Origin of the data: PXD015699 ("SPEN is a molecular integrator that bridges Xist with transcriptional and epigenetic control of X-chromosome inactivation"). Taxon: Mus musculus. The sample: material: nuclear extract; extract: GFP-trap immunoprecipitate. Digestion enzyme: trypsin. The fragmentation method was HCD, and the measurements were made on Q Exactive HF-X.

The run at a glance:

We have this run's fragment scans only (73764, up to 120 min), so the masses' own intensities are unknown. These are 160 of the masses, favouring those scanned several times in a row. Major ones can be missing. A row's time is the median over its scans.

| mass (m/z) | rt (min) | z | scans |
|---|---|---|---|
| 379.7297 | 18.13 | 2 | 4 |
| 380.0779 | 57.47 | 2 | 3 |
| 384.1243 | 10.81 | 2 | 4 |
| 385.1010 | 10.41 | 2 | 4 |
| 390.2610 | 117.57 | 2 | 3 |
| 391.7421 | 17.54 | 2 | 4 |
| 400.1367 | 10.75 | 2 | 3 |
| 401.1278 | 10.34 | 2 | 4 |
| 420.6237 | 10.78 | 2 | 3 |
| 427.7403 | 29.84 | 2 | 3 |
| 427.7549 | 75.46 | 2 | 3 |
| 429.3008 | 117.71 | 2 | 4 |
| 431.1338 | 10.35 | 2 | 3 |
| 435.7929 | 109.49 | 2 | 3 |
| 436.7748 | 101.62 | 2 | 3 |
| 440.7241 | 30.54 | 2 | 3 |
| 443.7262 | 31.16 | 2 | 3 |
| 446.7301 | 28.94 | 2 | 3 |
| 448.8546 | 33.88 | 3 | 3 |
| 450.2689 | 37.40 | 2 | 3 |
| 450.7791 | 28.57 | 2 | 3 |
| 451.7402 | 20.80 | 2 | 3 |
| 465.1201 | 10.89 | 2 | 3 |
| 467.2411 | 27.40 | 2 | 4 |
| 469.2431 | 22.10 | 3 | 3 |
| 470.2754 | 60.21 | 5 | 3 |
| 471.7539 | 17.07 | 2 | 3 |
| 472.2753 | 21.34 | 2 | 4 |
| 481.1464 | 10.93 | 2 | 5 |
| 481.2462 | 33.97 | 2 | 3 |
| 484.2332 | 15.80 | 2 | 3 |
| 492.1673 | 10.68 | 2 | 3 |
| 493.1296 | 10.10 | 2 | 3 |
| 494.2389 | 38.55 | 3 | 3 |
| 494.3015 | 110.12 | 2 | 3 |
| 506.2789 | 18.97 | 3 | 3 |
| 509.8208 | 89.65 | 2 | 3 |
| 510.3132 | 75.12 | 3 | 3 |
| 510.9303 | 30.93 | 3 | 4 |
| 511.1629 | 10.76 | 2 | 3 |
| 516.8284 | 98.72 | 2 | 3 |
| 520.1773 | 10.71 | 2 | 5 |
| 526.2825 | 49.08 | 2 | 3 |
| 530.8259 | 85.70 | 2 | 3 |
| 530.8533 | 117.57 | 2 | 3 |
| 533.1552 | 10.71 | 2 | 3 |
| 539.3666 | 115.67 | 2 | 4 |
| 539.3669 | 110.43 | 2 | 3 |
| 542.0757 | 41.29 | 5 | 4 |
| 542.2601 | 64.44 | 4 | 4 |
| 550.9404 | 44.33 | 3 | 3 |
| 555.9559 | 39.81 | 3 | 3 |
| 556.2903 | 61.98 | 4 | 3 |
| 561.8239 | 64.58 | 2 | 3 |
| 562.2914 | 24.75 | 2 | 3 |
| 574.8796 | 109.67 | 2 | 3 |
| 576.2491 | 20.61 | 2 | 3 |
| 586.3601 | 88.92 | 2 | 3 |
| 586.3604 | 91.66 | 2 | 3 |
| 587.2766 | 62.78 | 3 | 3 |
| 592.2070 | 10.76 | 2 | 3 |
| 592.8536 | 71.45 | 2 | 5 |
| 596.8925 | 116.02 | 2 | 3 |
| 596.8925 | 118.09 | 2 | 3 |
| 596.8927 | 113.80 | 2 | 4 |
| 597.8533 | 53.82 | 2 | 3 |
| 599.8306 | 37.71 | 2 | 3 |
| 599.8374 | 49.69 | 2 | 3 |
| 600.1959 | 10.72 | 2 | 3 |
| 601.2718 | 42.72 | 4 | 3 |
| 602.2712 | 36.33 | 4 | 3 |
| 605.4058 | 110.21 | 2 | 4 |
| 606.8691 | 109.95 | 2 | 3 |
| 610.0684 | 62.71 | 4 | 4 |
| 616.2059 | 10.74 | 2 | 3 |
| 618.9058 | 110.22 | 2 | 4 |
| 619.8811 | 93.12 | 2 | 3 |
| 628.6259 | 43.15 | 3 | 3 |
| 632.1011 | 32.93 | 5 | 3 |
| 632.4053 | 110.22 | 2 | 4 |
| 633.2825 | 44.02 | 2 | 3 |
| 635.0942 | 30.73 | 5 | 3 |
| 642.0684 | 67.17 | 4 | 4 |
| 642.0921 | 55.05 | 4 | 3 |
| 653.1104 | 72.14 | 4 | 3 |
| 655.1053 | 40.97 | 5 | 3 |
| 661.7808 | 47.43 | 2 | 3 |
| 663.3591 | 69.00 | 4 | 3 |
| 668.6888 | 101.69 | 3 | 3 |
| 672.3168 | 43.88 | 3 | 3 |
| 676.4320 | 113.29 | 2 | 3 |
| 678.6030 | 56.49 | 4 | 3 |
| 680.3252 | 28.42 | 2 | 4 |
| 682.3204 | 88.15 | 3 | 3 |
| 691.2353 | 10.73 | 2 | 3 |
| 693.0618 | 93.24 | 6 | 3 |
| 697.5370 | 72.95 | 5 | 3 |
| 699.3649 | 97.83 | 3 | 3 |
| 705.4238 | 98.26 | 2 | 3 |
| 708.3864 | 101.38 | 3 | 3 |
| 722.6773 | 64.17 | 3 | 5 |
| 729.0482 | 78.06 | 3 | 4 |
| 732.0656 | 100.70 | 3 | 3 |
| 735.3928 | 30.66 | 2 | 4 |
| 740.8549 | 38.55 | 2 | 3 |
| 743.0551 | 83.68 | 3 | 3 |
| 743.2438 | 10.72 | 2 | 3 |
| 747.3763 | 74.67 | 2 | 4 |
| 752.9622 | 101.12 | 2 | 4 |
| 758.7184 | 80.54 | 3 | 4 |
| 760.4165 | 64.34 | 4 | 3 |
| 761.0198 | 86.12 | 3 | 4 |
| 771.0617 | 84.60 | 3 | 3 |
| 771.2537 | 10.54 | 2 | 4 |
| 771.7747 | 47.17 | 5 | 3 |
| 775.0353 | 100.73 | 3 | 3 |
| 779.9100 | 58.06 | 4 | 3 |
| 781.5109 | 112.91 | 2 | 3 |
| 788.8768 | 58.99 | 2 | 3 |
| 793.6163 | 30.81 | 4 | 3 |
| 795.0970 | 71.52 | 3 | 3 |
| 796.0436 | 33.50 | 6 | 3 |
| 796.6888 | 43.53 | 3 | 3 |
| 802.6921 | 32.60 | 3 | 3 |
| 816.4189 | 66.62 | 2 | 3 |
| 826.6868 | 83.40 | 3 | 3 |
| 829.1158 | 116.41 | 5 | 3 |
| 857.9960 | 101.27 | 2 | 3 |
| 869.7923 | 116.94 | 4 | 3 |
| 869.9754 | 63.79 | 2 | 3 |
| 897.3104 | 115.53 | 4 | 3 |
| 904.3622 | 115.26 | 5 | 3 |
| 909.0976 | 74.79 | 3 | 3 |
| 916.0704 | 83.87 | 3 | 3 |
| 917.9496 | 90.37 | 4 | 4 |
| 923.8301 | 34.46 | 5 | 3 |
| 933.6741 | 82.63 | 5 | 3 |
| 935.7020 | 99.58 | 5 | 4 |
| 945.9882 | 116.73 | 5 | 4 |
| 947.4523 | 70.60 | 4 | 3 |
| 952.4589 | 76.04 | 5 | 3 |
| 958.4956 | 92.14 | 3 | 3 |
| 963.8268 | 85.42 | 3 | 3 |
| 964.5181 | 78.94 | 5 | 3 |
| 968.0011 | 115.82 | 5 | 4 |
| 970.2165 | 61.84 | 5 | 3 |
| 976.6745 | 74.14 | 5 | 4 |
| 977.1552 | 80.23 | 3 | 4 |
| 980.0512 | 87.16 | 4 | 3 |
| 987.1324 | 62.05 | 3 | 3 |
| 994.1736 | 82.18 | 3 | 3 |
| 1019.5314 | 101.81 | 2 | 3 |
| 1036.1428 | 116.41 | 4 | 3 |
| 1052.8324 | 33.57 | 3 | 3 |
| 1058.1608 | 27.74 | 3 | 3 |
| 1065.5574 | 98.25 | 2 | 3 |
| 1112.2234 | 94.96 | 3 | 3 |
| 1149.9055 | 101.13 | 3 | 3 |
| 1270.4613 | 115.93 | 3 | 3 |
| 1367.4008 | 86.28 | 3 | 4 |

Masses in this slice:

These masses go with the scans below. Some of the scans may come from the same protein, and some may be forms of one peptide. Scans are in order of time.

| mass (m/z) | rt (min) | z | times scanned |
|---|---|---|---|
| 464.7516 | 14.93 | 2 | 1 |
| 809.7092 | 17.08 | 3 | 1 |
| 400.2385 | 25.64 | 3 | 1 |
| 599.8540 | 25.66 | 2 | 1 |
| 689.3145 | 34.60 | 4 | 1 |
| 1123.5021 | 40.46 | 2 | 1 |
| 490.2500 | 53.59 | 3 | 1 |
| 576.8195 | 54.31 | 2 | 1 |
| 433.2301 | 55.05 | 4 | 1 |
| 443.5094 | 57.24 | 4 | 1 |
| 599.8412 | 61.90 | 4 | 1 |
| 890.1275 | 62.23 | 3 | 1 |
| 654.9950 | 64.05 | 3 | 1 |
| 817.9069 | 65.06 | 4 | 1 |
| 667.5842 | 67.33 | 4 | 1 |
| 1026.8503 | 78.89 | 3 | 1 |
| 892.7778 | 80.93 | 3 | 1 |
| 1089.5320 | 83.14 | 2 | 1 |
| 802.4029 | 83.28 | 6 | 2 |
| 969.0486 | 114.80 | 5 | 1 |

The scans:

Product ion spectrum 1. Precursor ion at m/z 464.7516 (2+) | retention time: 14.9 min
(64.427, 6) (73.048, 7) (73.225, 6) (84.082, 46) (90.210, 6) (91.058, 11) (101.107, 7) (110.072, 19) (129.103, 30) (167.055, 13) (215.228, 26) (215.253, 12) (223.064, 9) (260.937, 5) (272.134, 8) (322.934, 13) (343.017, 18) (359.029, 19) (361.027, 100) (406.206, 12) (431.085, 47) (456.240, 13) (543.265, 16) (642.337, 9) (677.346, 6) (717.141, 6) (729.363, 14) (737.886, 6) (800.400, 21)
First choice: KASVHSSGR
Est. probability: 0.99
Protein: FACT complex subunit SPT16 (Supt16h, Q920B9)
Annotated peaks: imm. K-NH3 84.08, a1 101.11, imm. H 110.07, y5++ 272.13, y4 406.21, parent-NH3++ 456.24, y5 543.27, y6 642.34, y7 729.36, y8 800.40

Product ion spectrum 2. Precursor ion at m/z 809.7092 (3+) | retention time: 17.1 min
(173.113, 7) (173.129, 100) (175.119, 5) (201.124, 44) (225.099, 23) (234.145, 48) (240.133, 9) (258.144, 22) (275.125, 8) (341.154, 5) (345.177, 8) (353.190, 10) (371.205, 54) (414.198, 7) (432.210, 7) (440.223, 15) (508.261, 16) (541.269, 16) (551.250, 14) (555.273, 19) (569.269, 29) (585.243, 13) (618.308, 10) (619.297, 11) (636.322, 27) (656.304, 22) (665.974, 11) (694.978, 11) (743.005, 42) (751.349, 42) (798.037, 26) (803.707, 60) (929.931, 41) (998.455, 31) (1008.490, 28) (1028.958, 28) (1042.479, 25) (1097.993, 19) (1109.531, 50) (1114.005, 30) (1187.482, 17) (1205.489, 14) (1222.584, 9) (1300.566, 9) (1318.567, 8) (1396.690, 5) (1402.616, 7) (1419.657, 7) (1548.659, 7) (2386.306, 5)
First choice: SLGSSHSNSSSSSLTEKDQHHSK
Est. probability: 0.99
Protein: Protein FAM76B (Fam76b, Q80XP8)
Annotated peaks: a2 173.13, b2 201.12, int(SH) 225.10, y2 234.15, b3-H2O 240.13, b3 258.14, int(HH) 275.13, b4 345.18, y3-H2O 353.19, y3 371.21, b5-H2O 414.20, b5 432.21, y7++ 440.22, y4 508.26, b6-H2O 551.25, y9++ 555.27, b6 569.27, y5-H2O 618.31, y5-NH3 619.30, y5 636.32, b7 656.30, y21+++ 743.01, y6 751.35, parent-H2O+++ 803.71, y17++ 929.93, y18++ 998.46, y8 1008.49, b20++ 1028.96, y9 1109.53, y21++ 1114.01, b13-H2O 1187.48, b13 1205.49, b14-H2O 1300.57, b14 1318.57, y12 1396.69, b15-NH3 1402.62, b15 1419.66, b16 1548.66

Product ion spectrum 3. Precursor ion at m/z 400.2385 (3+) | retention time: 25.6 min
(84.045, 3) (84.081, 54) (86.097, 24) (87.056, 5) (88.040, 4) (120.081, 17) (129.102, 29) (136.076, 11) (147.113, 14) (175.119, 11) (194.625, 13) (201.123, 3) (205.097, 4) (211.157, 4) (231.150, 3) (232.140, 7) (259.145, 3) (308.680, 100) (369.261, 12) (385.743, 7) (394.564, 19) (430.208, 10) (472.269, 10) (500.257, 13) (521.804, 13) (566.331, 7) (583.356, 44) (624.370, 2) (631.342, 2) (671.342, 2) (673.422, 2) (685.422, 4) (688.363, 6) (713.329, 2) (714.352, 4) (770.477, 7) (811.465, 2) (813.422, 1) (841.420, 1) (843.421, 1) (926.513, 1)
First choice: RVLVDVERGR
Est. probability: 0.99
Protein: U1 small nuclear ribonucleoprotein 70 kDa (Snrnp70, Q62376)
Annotated peaks: imm. E-H2O 84.05, imm. L/I 86.10, imm. D 88.04, b2-NH3++ 120.08, y1 175.12, y3++ 194.63, y2 232.14, y4++ 259.15, y5++ 308.68, b3 369.26, parent-NH3+++ 394.56, y8++ 472.27, y4-NH3 500.26, y9++ 521.80, b5-NH3 566.33, b5 583.36, y6-NH3 714.35, b7 811.47, y7-NH3 813.42, y8-NH3 926.51

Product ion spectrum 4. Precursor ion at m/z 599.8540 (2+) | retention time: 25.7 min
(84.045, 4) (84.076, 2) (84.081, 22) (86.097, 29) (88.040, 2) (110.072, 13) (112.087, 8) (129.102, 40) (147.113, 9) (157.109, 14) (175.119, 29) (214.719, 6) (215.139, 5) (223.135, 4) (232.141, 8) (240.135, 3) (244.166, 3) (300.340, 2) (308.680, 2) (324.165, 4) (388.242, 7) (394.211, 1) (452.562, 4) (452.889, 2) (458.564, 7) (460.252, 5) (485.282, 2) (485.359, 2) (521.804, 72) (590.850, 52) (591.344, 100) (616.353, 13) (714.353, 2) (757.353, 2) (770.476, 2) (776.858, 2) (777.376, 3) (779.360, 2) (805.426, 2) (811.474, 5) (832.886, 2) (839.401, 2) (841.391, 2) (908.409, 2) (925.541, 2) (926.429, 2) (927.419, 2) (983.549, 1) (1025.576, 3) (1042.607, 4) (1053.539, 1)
The same neutral mass as scan 3, at another charge and at about the same time. Shared peaks include scan 3's b7, y1, y2, y5++ and y9++.
First choice: RVLVDVERGR
Est. probability: 0.98
Protein: U1 small nuclear ribonucleoprotein 70 kDa (Snrnp70, Q62376)
Annotated peaks: imm. E-H2O 84.05, imm. L/I 86.10, imm. D 88.04, imm. R-NH3 112.09, y1-H2O 157.11, y1 175.12, y2 232.14, y5++ 308.68, y3 388.24, y9++ 521.80, parent-H2O++ 590.85, parent-NH3++ 591.34, y5 616.35, y6-NH3 714.35, b7 811.47, y9-NH3 1025.58, y9 1042.61

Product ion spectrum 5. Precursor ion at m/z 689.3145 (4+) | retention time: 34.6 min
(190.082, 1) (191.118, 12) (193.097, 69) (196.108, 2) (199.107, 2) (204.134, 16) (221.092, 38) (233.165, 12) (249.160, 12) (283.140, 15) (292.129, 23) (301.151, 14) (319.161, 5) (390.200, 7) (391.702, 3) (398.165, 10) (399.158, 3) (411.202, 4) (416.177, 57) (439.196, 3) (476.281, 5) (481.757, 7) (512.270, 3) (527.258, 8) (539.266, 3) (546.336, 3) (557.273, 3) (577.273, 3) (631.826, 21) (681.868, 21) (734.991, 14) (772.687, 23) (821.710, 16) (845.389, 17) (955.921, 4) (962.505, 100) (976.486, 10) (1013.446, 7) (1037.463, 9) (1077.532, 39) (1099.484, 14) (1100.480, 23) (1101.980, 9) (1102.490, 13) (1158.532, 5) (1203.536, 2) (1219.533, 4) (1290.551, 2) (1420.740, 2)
First choice: GYAFIEYEHERDMHSAYKHADGK
Est. probability: 0.99
Protein: U1 small nuclear ribonucleoprotein 70 kDa (Snrnp70, Q62376)
Annotated peaks: a2 193.10, y2 204.13, b2 221.09, b3 292.13, y3-H2O 301.15, y3 319.16, y4 390.20, a4 411.20, b4 439.20, y5 527.26, y10++ 557.27, y18+++ 734.99, y19+++ 772.69, y20+++ 821.71, y21+++ 845.39, y9 976.49, y17++ 1037.46, y18++ 1101.98, y18++ isotope 1102.49, y19++ 1158.53

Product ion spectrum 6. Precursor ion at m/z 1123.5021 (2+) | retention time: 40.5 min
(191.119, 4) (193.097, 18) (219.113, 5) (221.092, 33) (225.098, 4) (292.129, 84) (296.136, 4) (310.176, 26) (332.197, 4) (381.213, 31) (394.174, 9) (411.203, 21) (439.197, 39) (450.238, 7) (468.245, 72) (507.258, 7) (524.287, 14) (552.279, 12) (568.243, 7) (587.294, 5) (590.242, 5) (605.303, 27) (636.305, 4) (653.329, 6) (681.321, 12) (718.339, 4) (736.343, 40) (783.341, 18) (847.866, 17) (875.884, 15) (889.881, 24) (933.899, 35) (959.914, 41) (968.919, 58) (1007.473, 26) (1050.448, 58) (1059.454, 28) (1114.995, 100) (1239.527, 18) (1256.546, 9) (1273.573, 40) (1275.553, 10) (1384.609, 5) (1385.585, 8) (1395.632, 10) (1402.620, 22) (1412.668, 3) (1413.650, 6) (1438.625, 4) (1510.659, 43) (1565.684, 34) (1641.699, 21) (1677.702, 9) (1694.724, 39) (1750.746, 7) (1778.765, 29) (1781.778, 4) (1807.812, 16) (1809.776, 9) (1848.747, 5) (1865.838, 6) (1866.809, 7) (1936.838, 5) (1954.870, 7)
Relative to scan 5, the neutral mass is about 508.24 Da lighter. The peaks in common include that scan's b2, b3 and b4. Shifted by that mass, divided by the ion's charge: that scan's y9 to 468.25 (y4 here), y17++ to 783.34 (y12++ here), y18++ to 847.87 (y13++ here).
First choice: GYAFIEYEHERDMHSAYK
Est. probability: 0.99
Protein: U1 small nuclear ribonucleoprotein 70 kDa (Snrnp70, Q62376)
Annotated peaks: int(AF-CO) 191.12, a2 193.10, int(AF) 219.11, b2 221.09, int(HS) 225.10, b3 292.13, int(HSA) 296.14, y2 310.18, int(AFI) 332.20, y3 381.21, a4 411.20, b4 439.20, y4-H2O 450.24, y4 468.25, a5 524.29, b5 552.28, y5-H2O 587.29, y5 605.30, a6 653.33, b6 681.32, y6-H2O 718.34, y6 736.34, y12++ 783.34, y13++ 847.87, b14++ 889.88, b16-H2O++ 959.91, b16++ 968.92, y8 1007.47, b17++ 1050.45, parent-NH3++ 1115.00, b10 1239.53, y10-NH3 1256.55, y10 1273.57, y11-H2O 1384.61, y11-NH3 1385.59, b11 1395.63, y11 1402.62, b12 1510.66, y12 1565.68, b13 1641.70, y13-NH3 1677.70, y13 1694.72, b14 1778.77, y14 1807.81, b15-NH3 1848.75, b16 1936.84, y15 1954.87

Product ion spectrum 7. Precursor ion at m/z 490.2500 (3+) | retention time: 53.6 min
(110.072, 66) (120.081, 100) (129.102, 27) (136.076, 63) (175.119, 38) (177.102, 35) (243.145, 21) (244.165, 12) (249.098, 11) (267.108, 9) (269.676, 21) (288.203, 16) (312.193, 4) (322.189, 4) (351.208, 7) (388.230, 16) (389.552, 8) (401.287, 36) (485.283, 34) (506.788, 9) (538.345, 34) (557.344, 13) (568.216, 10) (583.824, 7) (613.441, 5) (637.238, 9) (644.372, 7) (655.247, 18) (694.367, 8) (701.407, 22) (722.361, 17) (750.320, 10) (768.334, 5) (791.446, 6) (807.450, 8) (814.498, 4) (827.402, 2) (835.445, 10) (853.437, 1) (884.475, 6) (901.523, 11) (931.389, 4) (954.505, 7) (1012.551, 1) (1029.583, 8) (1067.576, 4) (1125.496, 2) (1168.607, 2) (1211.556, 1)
First choice: [+42.0106]-MEHQSIYHLLR
Est. probability: 0.99
Protein: Reproductive homeobox 1 (Rhox1, B1APN4)
Annotated peaks: imm. H 110.07, imm. Y 136.08, y1 175.12, int(EH-H2O) 249.10, int(EH) 267.11, y4++ 269.68, y2 288.20, y5++ 351.21, y9+++ 389.55, y3 401.29, y4 538.35, b4 568.22, y9++ 583.82, b5-H2O 637.24, b5 655.25, y5 701.41, b6-H2O 750.32, b6 768.33, y6 814.50, y7 901.52, b7 931.39, y8-NH3 1012.55, y8 1029.58

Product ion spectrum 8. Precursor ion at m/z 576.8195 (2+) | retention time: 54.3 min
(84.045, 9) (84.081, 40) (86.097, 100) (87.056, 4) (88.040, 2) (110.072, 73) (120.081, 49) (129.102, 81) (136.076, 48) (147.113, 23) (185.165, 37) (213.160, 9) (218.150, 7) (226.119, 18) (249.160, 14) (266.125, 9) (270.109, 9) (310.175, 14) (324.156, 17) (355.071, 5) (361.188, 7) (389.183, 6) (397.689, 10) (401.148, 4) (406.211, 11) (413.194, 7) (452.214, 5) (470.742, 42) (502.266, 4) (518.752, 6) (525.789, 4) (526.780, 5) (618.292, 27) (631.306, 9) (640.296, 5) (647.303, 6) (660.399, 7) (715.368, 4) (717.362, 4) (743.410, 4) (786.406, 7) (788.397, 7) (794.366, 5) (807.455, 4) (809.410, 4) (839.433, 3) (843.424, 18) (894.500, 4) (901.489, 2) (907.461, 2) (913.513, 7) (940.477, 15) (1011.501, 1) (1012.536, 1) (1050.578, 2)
First choice: LVPGAYLEYK
Est. probability: 0.99
Protein: Transcriptional adapter 2-alpha (Tada2a, Q8CHV6)
Annotated peaks: imm. E-H2O 84.05, imm. K-NH3 84.08, imm. L/I 86.10, y1-H2O 129.10, imm. Y 136.08, y1 147.11, a2 185.17, b2 213.16, int(PGA) 226.12, y2 310.18, int(PGAY) 389.18, y8++ 470.74, int(PGAYL) 502.27, int(PGAYLE) 631.31, y5 715.37, y6 786.41, y7 843.42, y8 940.48

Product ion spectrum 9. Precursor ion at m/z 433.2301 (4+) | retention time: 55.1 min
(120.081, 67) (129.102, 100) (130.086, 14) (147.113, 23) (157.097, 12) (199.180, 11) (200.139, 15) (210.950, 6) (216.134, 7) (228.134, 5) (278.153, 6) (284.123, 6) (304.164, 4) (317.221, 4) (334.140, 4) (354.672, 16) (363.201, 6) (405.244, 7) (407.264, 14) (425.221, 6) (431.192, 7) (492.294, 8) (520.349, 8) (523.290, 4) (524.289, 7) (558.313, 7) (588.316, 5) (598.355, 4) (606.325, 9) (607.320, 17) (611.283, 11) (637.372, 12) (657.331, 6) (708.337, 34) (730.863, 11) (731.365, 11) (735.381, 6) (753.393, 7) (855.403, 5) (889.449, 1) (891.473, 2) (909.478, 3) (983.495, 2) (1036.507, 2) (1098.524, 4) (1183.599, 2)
First choice: IGVFSKDKFPGEFMK
Est. probability: 0.99
Protein: FACT complex subunit SPT16 (Supt16h, Q920B9)
Annotated peaks: imm. F 120.08, y1-H2O 129.10, y1-NH3 130.09, y1 147.11, y2 278.15, int(PGE) 284.12, int(GVF) 304.16, int(GEF) 334.14, y6++ 354.67, int(FSK) 363.20, y3 425.22, int(FPGE) 431.19, y5 611.28, y11++ 657.33, y6 708.34, y12++ 730.86, y12++ isotope 731.37, y7 855.40, y8 983.50, y9 1098.52

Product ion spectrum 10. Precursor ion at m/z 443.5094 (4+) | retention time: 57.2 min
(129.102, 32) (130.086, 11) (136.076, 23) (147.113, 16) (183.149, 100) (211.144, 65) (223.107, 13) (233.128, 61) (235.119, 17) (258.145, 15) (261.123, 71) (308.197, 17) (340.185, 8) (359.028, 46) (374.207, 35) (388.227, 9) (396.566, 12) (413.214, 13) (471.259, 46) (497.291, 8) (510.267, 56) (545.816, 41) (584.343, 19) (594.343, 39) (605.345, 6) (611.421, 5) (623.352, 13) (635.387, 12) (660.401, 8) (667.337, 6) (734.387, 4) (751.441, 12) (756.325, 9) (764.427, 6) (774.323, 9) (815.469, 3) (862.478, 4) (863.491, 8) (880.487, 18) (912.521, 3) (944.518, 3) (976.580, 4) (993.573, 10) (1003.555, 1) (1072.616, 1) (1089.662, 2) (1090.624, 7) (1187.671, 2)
First choice: PIPYLPPLEKLPHEK
Est. probability: 0.99
Protein: U1 small nuclear ribonucleoprotein 70 kDa (Snrnp70, Q62376)
Annotated peaks: y1-H2O 129.10, y1-NH3 130.09, imm. Y 136.08, y1 147.11, a2 183.15, b2 211.14, int(PY-CO) 233.13, int(PH) 235.12, y2-H2O 258.15, int(PY) 261.12, b3 308.20, int(PLE) 340.19, int(IPY) 374.21, y10+++ 396.57, y3 413.21, b4 471.26, y8++ 497.29, y4 510.27, y9++ 545.82, b5 584.34, y10++ 594.34, y5-H2O 605.35, y5 623.35, y6 751.44, y7-H2O 862.48, y7 880.49, y8 993.57, y9-H2O 1072.62, y9 1090.62, y10 1187.67

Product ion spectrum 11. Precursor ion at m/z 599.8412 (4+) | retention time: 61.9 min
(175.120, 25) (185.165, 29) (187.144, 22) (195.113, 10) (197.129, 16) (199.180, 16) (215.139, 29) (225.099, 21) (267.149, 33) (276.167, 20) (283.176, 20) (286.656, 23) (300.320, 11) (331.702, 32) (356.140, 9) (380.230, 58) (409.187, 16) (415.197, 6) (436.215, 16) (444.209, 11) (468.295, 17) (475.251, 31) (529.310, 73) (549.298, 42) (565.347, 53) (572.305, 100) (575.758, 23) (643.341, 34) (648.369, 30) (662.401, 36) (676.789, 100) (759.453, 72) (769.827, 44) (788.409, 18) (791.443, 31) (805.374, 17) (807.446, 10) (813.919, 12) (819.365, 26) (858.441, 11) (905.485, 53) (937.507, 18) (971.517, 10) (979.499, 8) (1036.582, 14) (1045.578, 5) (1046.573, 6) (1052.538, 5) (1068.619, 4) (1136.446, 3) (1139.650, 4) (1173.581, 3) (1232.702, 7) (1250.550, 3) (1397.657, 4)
First choice: TLLDRVKLESPTVSTLAPPSSGK
Est. probability: 0.60
Also possible: something unlisted [0.40]
Protein: Pyrroline-5-carboxylate reductase 2 (Pycr2, Q922Q4), if the peptide is right
Annotated peaks: a2 187.14, b2-H2O 197.13, b2 215.14, y6++ 286.66, y5 475.25, y6 572.31, y7 643.34
Looks chimeric with: VISHMLSSHGGEIFLHVLSSSR (4+, m/z 599.07): y1 175.12, y4 436.22, y5 549.30, y6 648.37, y9 1045.58

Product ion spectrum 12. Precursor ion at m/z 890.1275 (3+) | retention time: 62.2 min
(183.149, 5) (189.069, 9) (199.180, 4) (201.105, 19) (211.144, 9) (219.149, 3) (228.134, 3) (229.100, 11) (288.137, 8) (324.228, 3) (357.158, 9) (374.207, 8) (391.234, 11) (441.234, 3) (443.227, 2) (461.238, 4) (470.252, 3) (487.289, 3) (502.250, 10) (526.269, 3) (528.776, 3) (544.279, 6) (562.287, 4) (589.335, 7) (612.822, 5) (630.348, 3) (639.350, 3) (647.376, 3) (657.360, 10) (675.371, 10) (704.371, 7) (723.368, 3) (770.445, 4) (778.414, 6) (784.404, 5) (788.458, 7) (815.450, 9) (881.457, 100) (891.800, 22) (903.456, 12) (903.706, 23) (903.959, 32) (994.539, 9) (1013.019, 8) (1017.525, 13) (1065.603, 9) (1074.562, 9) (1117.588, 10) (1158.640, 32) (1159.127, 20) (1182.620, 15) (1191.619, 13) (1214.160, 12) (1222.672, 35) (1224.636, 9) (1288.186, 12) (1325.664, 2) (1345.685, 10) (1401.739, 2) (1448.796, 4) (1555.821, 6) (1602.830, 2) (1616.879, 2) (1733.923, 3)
First choice: GMVFSINLGFSDLTNKEGKKPEEK
Est. probability: 0.90
Protein: FACT complex subunit SPT16 (Supt16h, Q920B9)
Annotated peaks: b2 189.07, b3 288.14, y4 502.25, y5 630.35, y16++ 903.96, y18++ 1017.53, y20++ 1117.59, y14 1602.83

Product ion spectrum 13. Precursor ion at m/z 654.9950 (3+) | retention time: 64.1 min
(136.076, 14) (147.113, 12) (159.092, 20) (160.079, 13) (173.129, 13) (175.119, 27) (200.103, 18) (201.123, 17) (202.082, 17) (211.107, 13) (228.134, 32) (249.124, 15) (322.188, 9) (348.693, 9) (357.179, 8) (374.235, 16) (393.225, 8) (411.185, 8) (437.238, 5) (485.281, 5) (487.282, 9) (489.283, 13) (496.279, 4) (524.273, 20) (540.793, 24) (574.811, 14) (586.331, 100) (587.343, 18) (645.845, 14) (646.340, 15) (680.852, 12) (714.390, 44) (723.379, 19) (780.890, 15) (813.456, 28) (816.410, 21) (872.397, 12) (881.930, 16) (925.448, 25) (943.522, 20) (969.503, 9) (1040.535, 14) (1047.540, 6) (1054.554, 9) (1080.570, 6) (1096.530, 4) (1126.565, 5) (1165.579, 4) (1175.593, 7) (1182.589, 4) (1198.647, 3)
First choice: ISMADYVSGELEHVTRR
Est. probability: 0.90
Protein: ATP-dependent 6-phosphofructokinase, liver type (Pfkl, P12382)
Annotated peaks: imm. Y 136.08, a2 173.13, y1 175.12, b2 201.12, y12++ 723.38, y13++ 780.89, y14++ 816.41, y15++ 881.93, y16++ 925.45

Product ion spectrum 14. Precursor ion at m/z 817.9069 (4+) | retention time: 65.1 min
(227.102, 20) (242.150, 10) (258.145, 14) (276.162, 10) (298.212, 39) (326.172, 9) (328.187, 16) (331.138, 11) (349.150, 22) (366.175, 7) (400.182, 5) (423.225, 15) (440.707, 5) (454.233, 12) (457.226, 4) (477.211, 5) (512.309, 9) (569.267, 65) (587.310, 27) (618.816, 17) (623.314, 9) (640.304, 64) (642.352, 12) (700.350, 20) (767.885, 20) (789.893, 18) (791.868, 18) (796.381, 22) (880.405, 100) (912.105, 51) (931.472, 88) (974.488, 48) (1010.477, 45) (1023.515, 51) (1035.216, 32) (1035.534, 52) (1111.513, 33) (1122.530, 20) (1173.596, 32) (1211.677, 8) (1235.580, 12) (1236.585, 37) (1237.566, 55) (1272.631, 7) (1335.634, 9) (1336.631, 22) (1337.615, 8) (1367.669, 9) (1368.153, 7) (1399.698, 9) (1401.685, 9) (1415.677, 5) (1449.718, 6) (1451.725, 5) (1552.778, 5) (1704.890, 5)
First choice: no confident match

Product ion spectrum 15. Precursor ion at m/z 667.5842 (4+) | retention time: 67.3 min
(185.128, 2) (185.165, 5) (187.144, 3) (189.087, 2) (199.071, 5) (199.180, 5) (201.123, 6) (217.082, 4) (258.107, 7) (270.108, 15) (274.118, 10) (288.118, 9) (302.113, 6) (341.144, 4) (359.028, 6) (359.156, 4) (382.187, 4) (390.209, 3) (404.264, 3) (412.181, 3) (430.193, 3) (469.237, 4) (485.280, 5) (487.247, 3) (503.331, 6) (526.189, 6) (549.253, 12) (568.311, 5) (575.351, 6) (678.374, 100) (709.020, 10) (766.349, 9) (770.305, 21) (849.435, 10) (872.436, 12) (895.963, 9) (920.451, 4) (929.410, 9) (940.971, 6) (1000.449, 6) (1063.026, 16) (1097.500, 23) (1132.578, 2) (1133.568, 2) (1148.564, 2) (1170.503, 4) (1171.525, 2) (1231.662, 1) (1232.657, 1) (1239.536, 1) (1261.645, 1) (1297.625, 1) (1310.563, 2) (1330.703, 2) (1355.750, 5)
First choice: AADTAIPFHSADDPPRPAFDSLLSR
Est. probability: 0.90
Protein: Transcriptional adapter 2-alpha (Tada2a, Q8CHV6)
Annotated peaks: int(AI) 185.13, int(DT-CO) 189.09, int(DT-H2O) 199.07, int(SL) 201.12, int(DT) 217.08, b3 258.11, int(ADT-H2O) 270.11, int(ADT) 288.12, b4-H2O 341.14, b4 359.16, int(PFH) 382.19, b5-H2O 412.18, b5 430.19, y5 575.35, y12++ 678.37, y19+++ 709.02, y16++ 872.44, y17++ 940.97, y19++ 1063.03, y12 1355.75
Looks chimeric with: DWALDHLEDSGAWVTRK (3+, m/z 666.99): b2 302.11, y3 404.26, y4 503.33, y10 1148.56, y11 1261.65, b12 1310.56

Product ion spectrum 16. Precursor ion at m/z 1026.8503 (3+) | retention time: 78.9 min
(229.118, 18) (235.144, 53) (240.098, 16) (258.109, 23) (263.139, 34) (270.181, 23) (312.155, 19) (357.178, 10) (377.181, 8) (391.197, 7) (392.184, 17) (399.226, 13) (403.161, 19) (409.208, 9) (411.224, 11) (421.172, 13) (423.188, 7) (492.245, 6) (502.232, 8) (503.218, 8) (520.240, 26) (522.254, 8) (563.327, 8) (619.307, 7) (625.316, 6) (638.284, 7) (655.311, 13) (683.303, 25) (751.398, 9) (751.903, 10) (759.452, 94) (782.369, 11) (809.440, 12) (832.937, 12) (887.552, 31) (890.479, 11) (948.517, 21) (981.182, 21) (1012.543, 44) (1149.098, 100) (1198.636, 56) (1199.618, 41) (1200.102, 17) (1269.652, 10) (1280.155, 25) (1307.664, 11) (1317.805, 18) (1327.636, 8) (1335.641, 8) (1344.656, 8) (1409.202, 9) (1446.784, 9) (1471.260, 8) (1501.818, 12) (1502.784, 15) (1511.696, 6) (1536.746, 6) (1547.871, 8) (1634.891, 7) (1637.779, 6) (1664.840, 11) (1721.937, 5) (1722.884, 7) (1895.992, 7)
First choice: YVEQYVGSEGASSSSTEGFLLKPVFLQR
Est. probability: 0.90
Protein: Paired amphipathic helix protein Sin3b (Sin3b, Q62141)
Annotated peaks: int(VE) 229.12, a2 235.14, int(EQ-H2O) 240.10, int(EQ) 258.11, b2 263.14, int(VEQ) 357.18, int(QYV) 391.20, b3 392.18, int(EQY-H2O) 403.16, int(EQY) 421.17, a4 492.25, b4-H2O 502.23, b4-NH3 503.22, b4 520.24, y4 563.33, a5 655.31, b5 683.30, y6 759.45, b6 782.37, y14-NH3++ 809.44, y7 887.55, y17++ 948.52, y19++ 1012.54, y22++ 1149.10, y23++ 1198.64, y24++ 1280.16, y11 1317.81, y13 1547.87, y15 1721.94, y17 1895.99

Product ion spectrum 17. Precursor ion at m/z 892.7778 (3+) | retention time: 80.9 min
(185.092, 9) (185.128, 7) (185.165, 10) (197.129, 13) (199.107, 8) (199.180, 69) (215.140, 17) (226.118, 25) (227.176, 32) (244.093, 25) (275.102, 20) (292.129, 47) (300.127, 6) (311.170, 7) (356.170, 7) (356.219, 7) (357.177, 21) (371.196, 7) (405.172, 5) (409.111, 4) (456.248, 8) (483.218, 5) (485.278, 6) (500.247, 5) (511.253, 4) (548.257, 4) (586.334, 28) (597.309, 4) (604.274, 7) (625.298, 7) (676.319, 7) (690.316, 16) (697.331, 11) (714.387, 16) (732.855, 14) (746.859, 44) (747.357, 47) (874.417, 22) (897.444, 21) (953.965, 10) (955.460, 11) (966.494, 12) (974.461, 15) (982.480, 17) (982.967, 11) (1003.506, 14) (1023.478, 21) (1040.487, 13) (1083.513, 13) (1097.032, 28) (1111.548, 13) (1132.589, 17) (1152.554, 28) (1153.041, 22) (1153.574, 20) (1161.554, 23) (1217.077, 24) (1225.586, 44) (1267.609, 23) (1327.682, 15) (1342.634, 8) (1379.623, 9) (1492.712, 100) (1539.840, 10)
First choice: no peptide assigned

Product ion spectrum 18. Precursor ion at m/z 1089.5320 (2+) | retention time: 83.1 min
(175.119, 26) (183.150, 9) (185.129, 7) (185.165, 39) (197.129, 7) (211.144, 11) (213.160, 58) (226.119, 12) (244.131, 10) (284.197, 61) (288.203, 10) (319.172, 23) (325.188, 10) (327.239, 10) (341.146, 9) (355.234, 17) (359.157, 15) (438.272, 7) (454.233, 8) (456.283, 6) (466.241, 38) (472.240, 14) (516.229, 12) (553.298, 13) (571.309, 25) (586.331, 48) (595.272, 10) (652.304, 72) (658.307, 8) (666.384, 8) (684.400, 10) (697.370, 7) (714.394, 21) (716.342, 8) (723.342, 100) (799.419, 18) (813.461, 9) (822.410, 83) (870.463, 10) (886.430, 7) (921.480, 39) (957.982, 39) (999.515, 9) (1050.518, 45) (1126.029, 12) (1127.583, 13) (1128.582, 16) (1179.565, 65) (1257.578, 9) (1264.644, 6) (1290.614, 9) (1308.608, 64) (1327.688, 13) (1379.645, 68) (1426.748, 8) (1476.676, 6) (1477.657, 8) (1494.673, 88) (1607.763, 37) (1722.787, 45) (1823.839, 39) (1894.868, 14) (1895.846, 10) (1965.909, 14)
First choice: VLAATDLDAEEEVVAGEFGSR
Est. probability: 0.99
Protein: General transcription and DNA repair factor IIH helicase/translocase subunit XPB (Ercc3, P49135)
Annotated peaks: y1 175.12, int(LA) 185.13, a2 185.17, b2 213.16, int(AAT-H2O) 226.12, int(AAT) 244.13, b3 284.20, y3 319.17, a4 327.24, b4 355.23, int(AATD) 359.16, b5-H2O 438.27, b5 456.28, y4 466.24, b6-H2O 553.30, b6 571.31, y6 652.30, b7-H2O 666.38, b7 684.40, y7 723.34, b8 799.42, y8 822.41, b9 870.46, y9 921.48, y10 1050.52, y11 1179.57, b12 1257.58, y12 1308.61, y13 1379.65, y14-H2O 1476.68, y14-NH3 1477.66, y14 1494.67, y15 1607.76, y16 1722.79, y17 1823.84, y18 1894.87, y19 1965.91

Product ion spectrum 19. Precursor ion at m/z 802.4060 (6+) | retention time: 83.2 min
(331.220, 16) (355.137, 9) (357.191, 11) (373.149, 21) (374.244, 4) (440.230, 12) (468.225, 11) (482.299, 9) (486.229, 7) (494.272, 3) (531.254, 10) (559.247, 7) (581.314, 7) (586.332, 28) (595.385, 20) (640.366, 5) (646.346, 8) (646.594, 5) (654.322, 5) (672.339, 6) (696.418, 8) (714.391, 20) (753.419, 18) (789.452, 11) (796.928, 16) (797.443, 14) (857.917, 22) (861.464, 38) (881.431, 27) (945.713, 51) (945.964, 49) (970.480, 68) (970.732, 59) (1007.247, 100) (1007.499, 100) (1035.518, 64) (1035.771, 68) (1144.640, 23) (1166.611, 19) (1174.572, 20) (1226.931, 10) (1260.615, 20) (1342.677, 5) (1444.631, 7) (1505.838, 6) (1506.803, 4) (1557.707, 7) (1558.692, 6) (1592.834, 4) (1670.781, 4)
First choice: no peptide assigned

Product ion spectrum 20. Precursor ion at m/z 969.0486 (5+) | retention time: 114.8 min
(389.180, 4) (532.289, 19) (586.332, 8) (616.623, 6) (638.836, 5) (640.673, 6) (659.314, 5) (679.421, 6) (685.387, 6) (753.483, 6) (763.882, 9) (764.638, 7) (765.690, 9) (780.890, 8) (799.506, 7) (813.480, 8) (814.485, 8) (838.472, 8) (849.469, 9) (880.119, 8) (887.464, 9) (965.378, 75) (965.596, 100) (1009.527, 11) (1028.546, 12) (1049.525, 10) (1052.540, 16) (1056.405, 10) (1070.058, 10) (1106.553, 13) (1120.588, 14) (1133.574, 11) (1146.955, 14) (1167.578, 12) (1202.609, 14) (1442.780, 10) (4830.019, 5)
First choice: unidentified

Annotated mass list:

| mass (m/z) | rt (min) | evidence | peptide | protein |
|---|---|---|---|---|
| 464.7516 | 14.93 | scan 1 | KASVHSSGR | Supt16h |
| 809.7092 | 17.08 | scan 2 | SLGSSHSNSSSSSLTEKDQHHSK | Fam76b |
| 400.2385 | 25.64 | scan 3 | RVLVDVERGR | Snrnp70 |
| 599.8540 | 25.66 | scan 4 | RVLVDVERGR | Snrnp70 |
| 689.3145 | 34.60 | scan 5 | GYAFIEYEHERDMHSAYKHADGK | Snrnp70 |
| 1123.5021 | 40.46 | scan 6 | GYAFIEYEHERDMHSAYK | Snrnp70 |
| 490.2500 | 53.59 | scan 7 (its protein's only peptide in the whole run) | [+42.0106]-MEHQSIYHLLR | Rhox1 (rests on one peptide) |
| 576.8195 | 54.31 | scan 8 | LVPGAYLEYK | Tada2a |
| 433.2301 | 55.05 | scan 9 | IGVFSKDKFPGEFMK | Supt16h |
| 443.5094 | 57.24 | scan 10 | PIPYLPPLEKLPHEK | Snrnp70 |
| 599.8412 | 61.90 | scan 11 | TLLDRVKLESPTVSTLAPPSSGK (uncertain) | Pycr2, if the peptide is right |
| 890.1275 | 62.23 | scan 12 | GMVFSINLGFSDLTNKEGKKPEEK | Supt16h |
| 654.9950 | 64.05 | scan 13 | ISMADYVSGELEHVTRR | Pfkl |
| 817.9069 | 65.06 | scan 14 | no label | - |
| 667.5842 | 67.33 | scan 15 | AADTAIPFHSADDPPRPAFDSLLSR | Tada2a |
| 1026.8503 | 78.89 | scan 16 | YVEQYVGSEGASSSSTEGFLLKPVFLQR | Sin3b |
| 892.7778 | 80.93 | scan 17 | no label | - |
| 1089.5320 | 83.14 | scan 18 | VLAATDLDAEEEVVAGEFGSR | Ercc3 |
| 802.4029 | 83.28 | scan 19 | no label | - |
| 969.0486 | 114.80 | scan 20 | no label | - |

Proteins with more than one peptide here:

- Scans 1, 9 and 12: 3 peptides of FACT complex subunit SPT16 (Supt16h, Q920B9). These scans cover residues 134-148, 374-397 and 1021-1029 of its 1047 residues.
- Scans 3, 4, 5, 6 and 10: 4 peptides of U1 small nuclear ribonucleoprotein 70 kDa (Snrnp70, Q62376). These scans cover residues 18-32, 145-167 and 173-182 of its 448 residues.
- Scans 8 and 15: 2 peptides of Transcriptional adapter 2-alpha (Tada2a, Q8CHV6). These scans cover residues 139-163 and 389-398 of its 443 residues.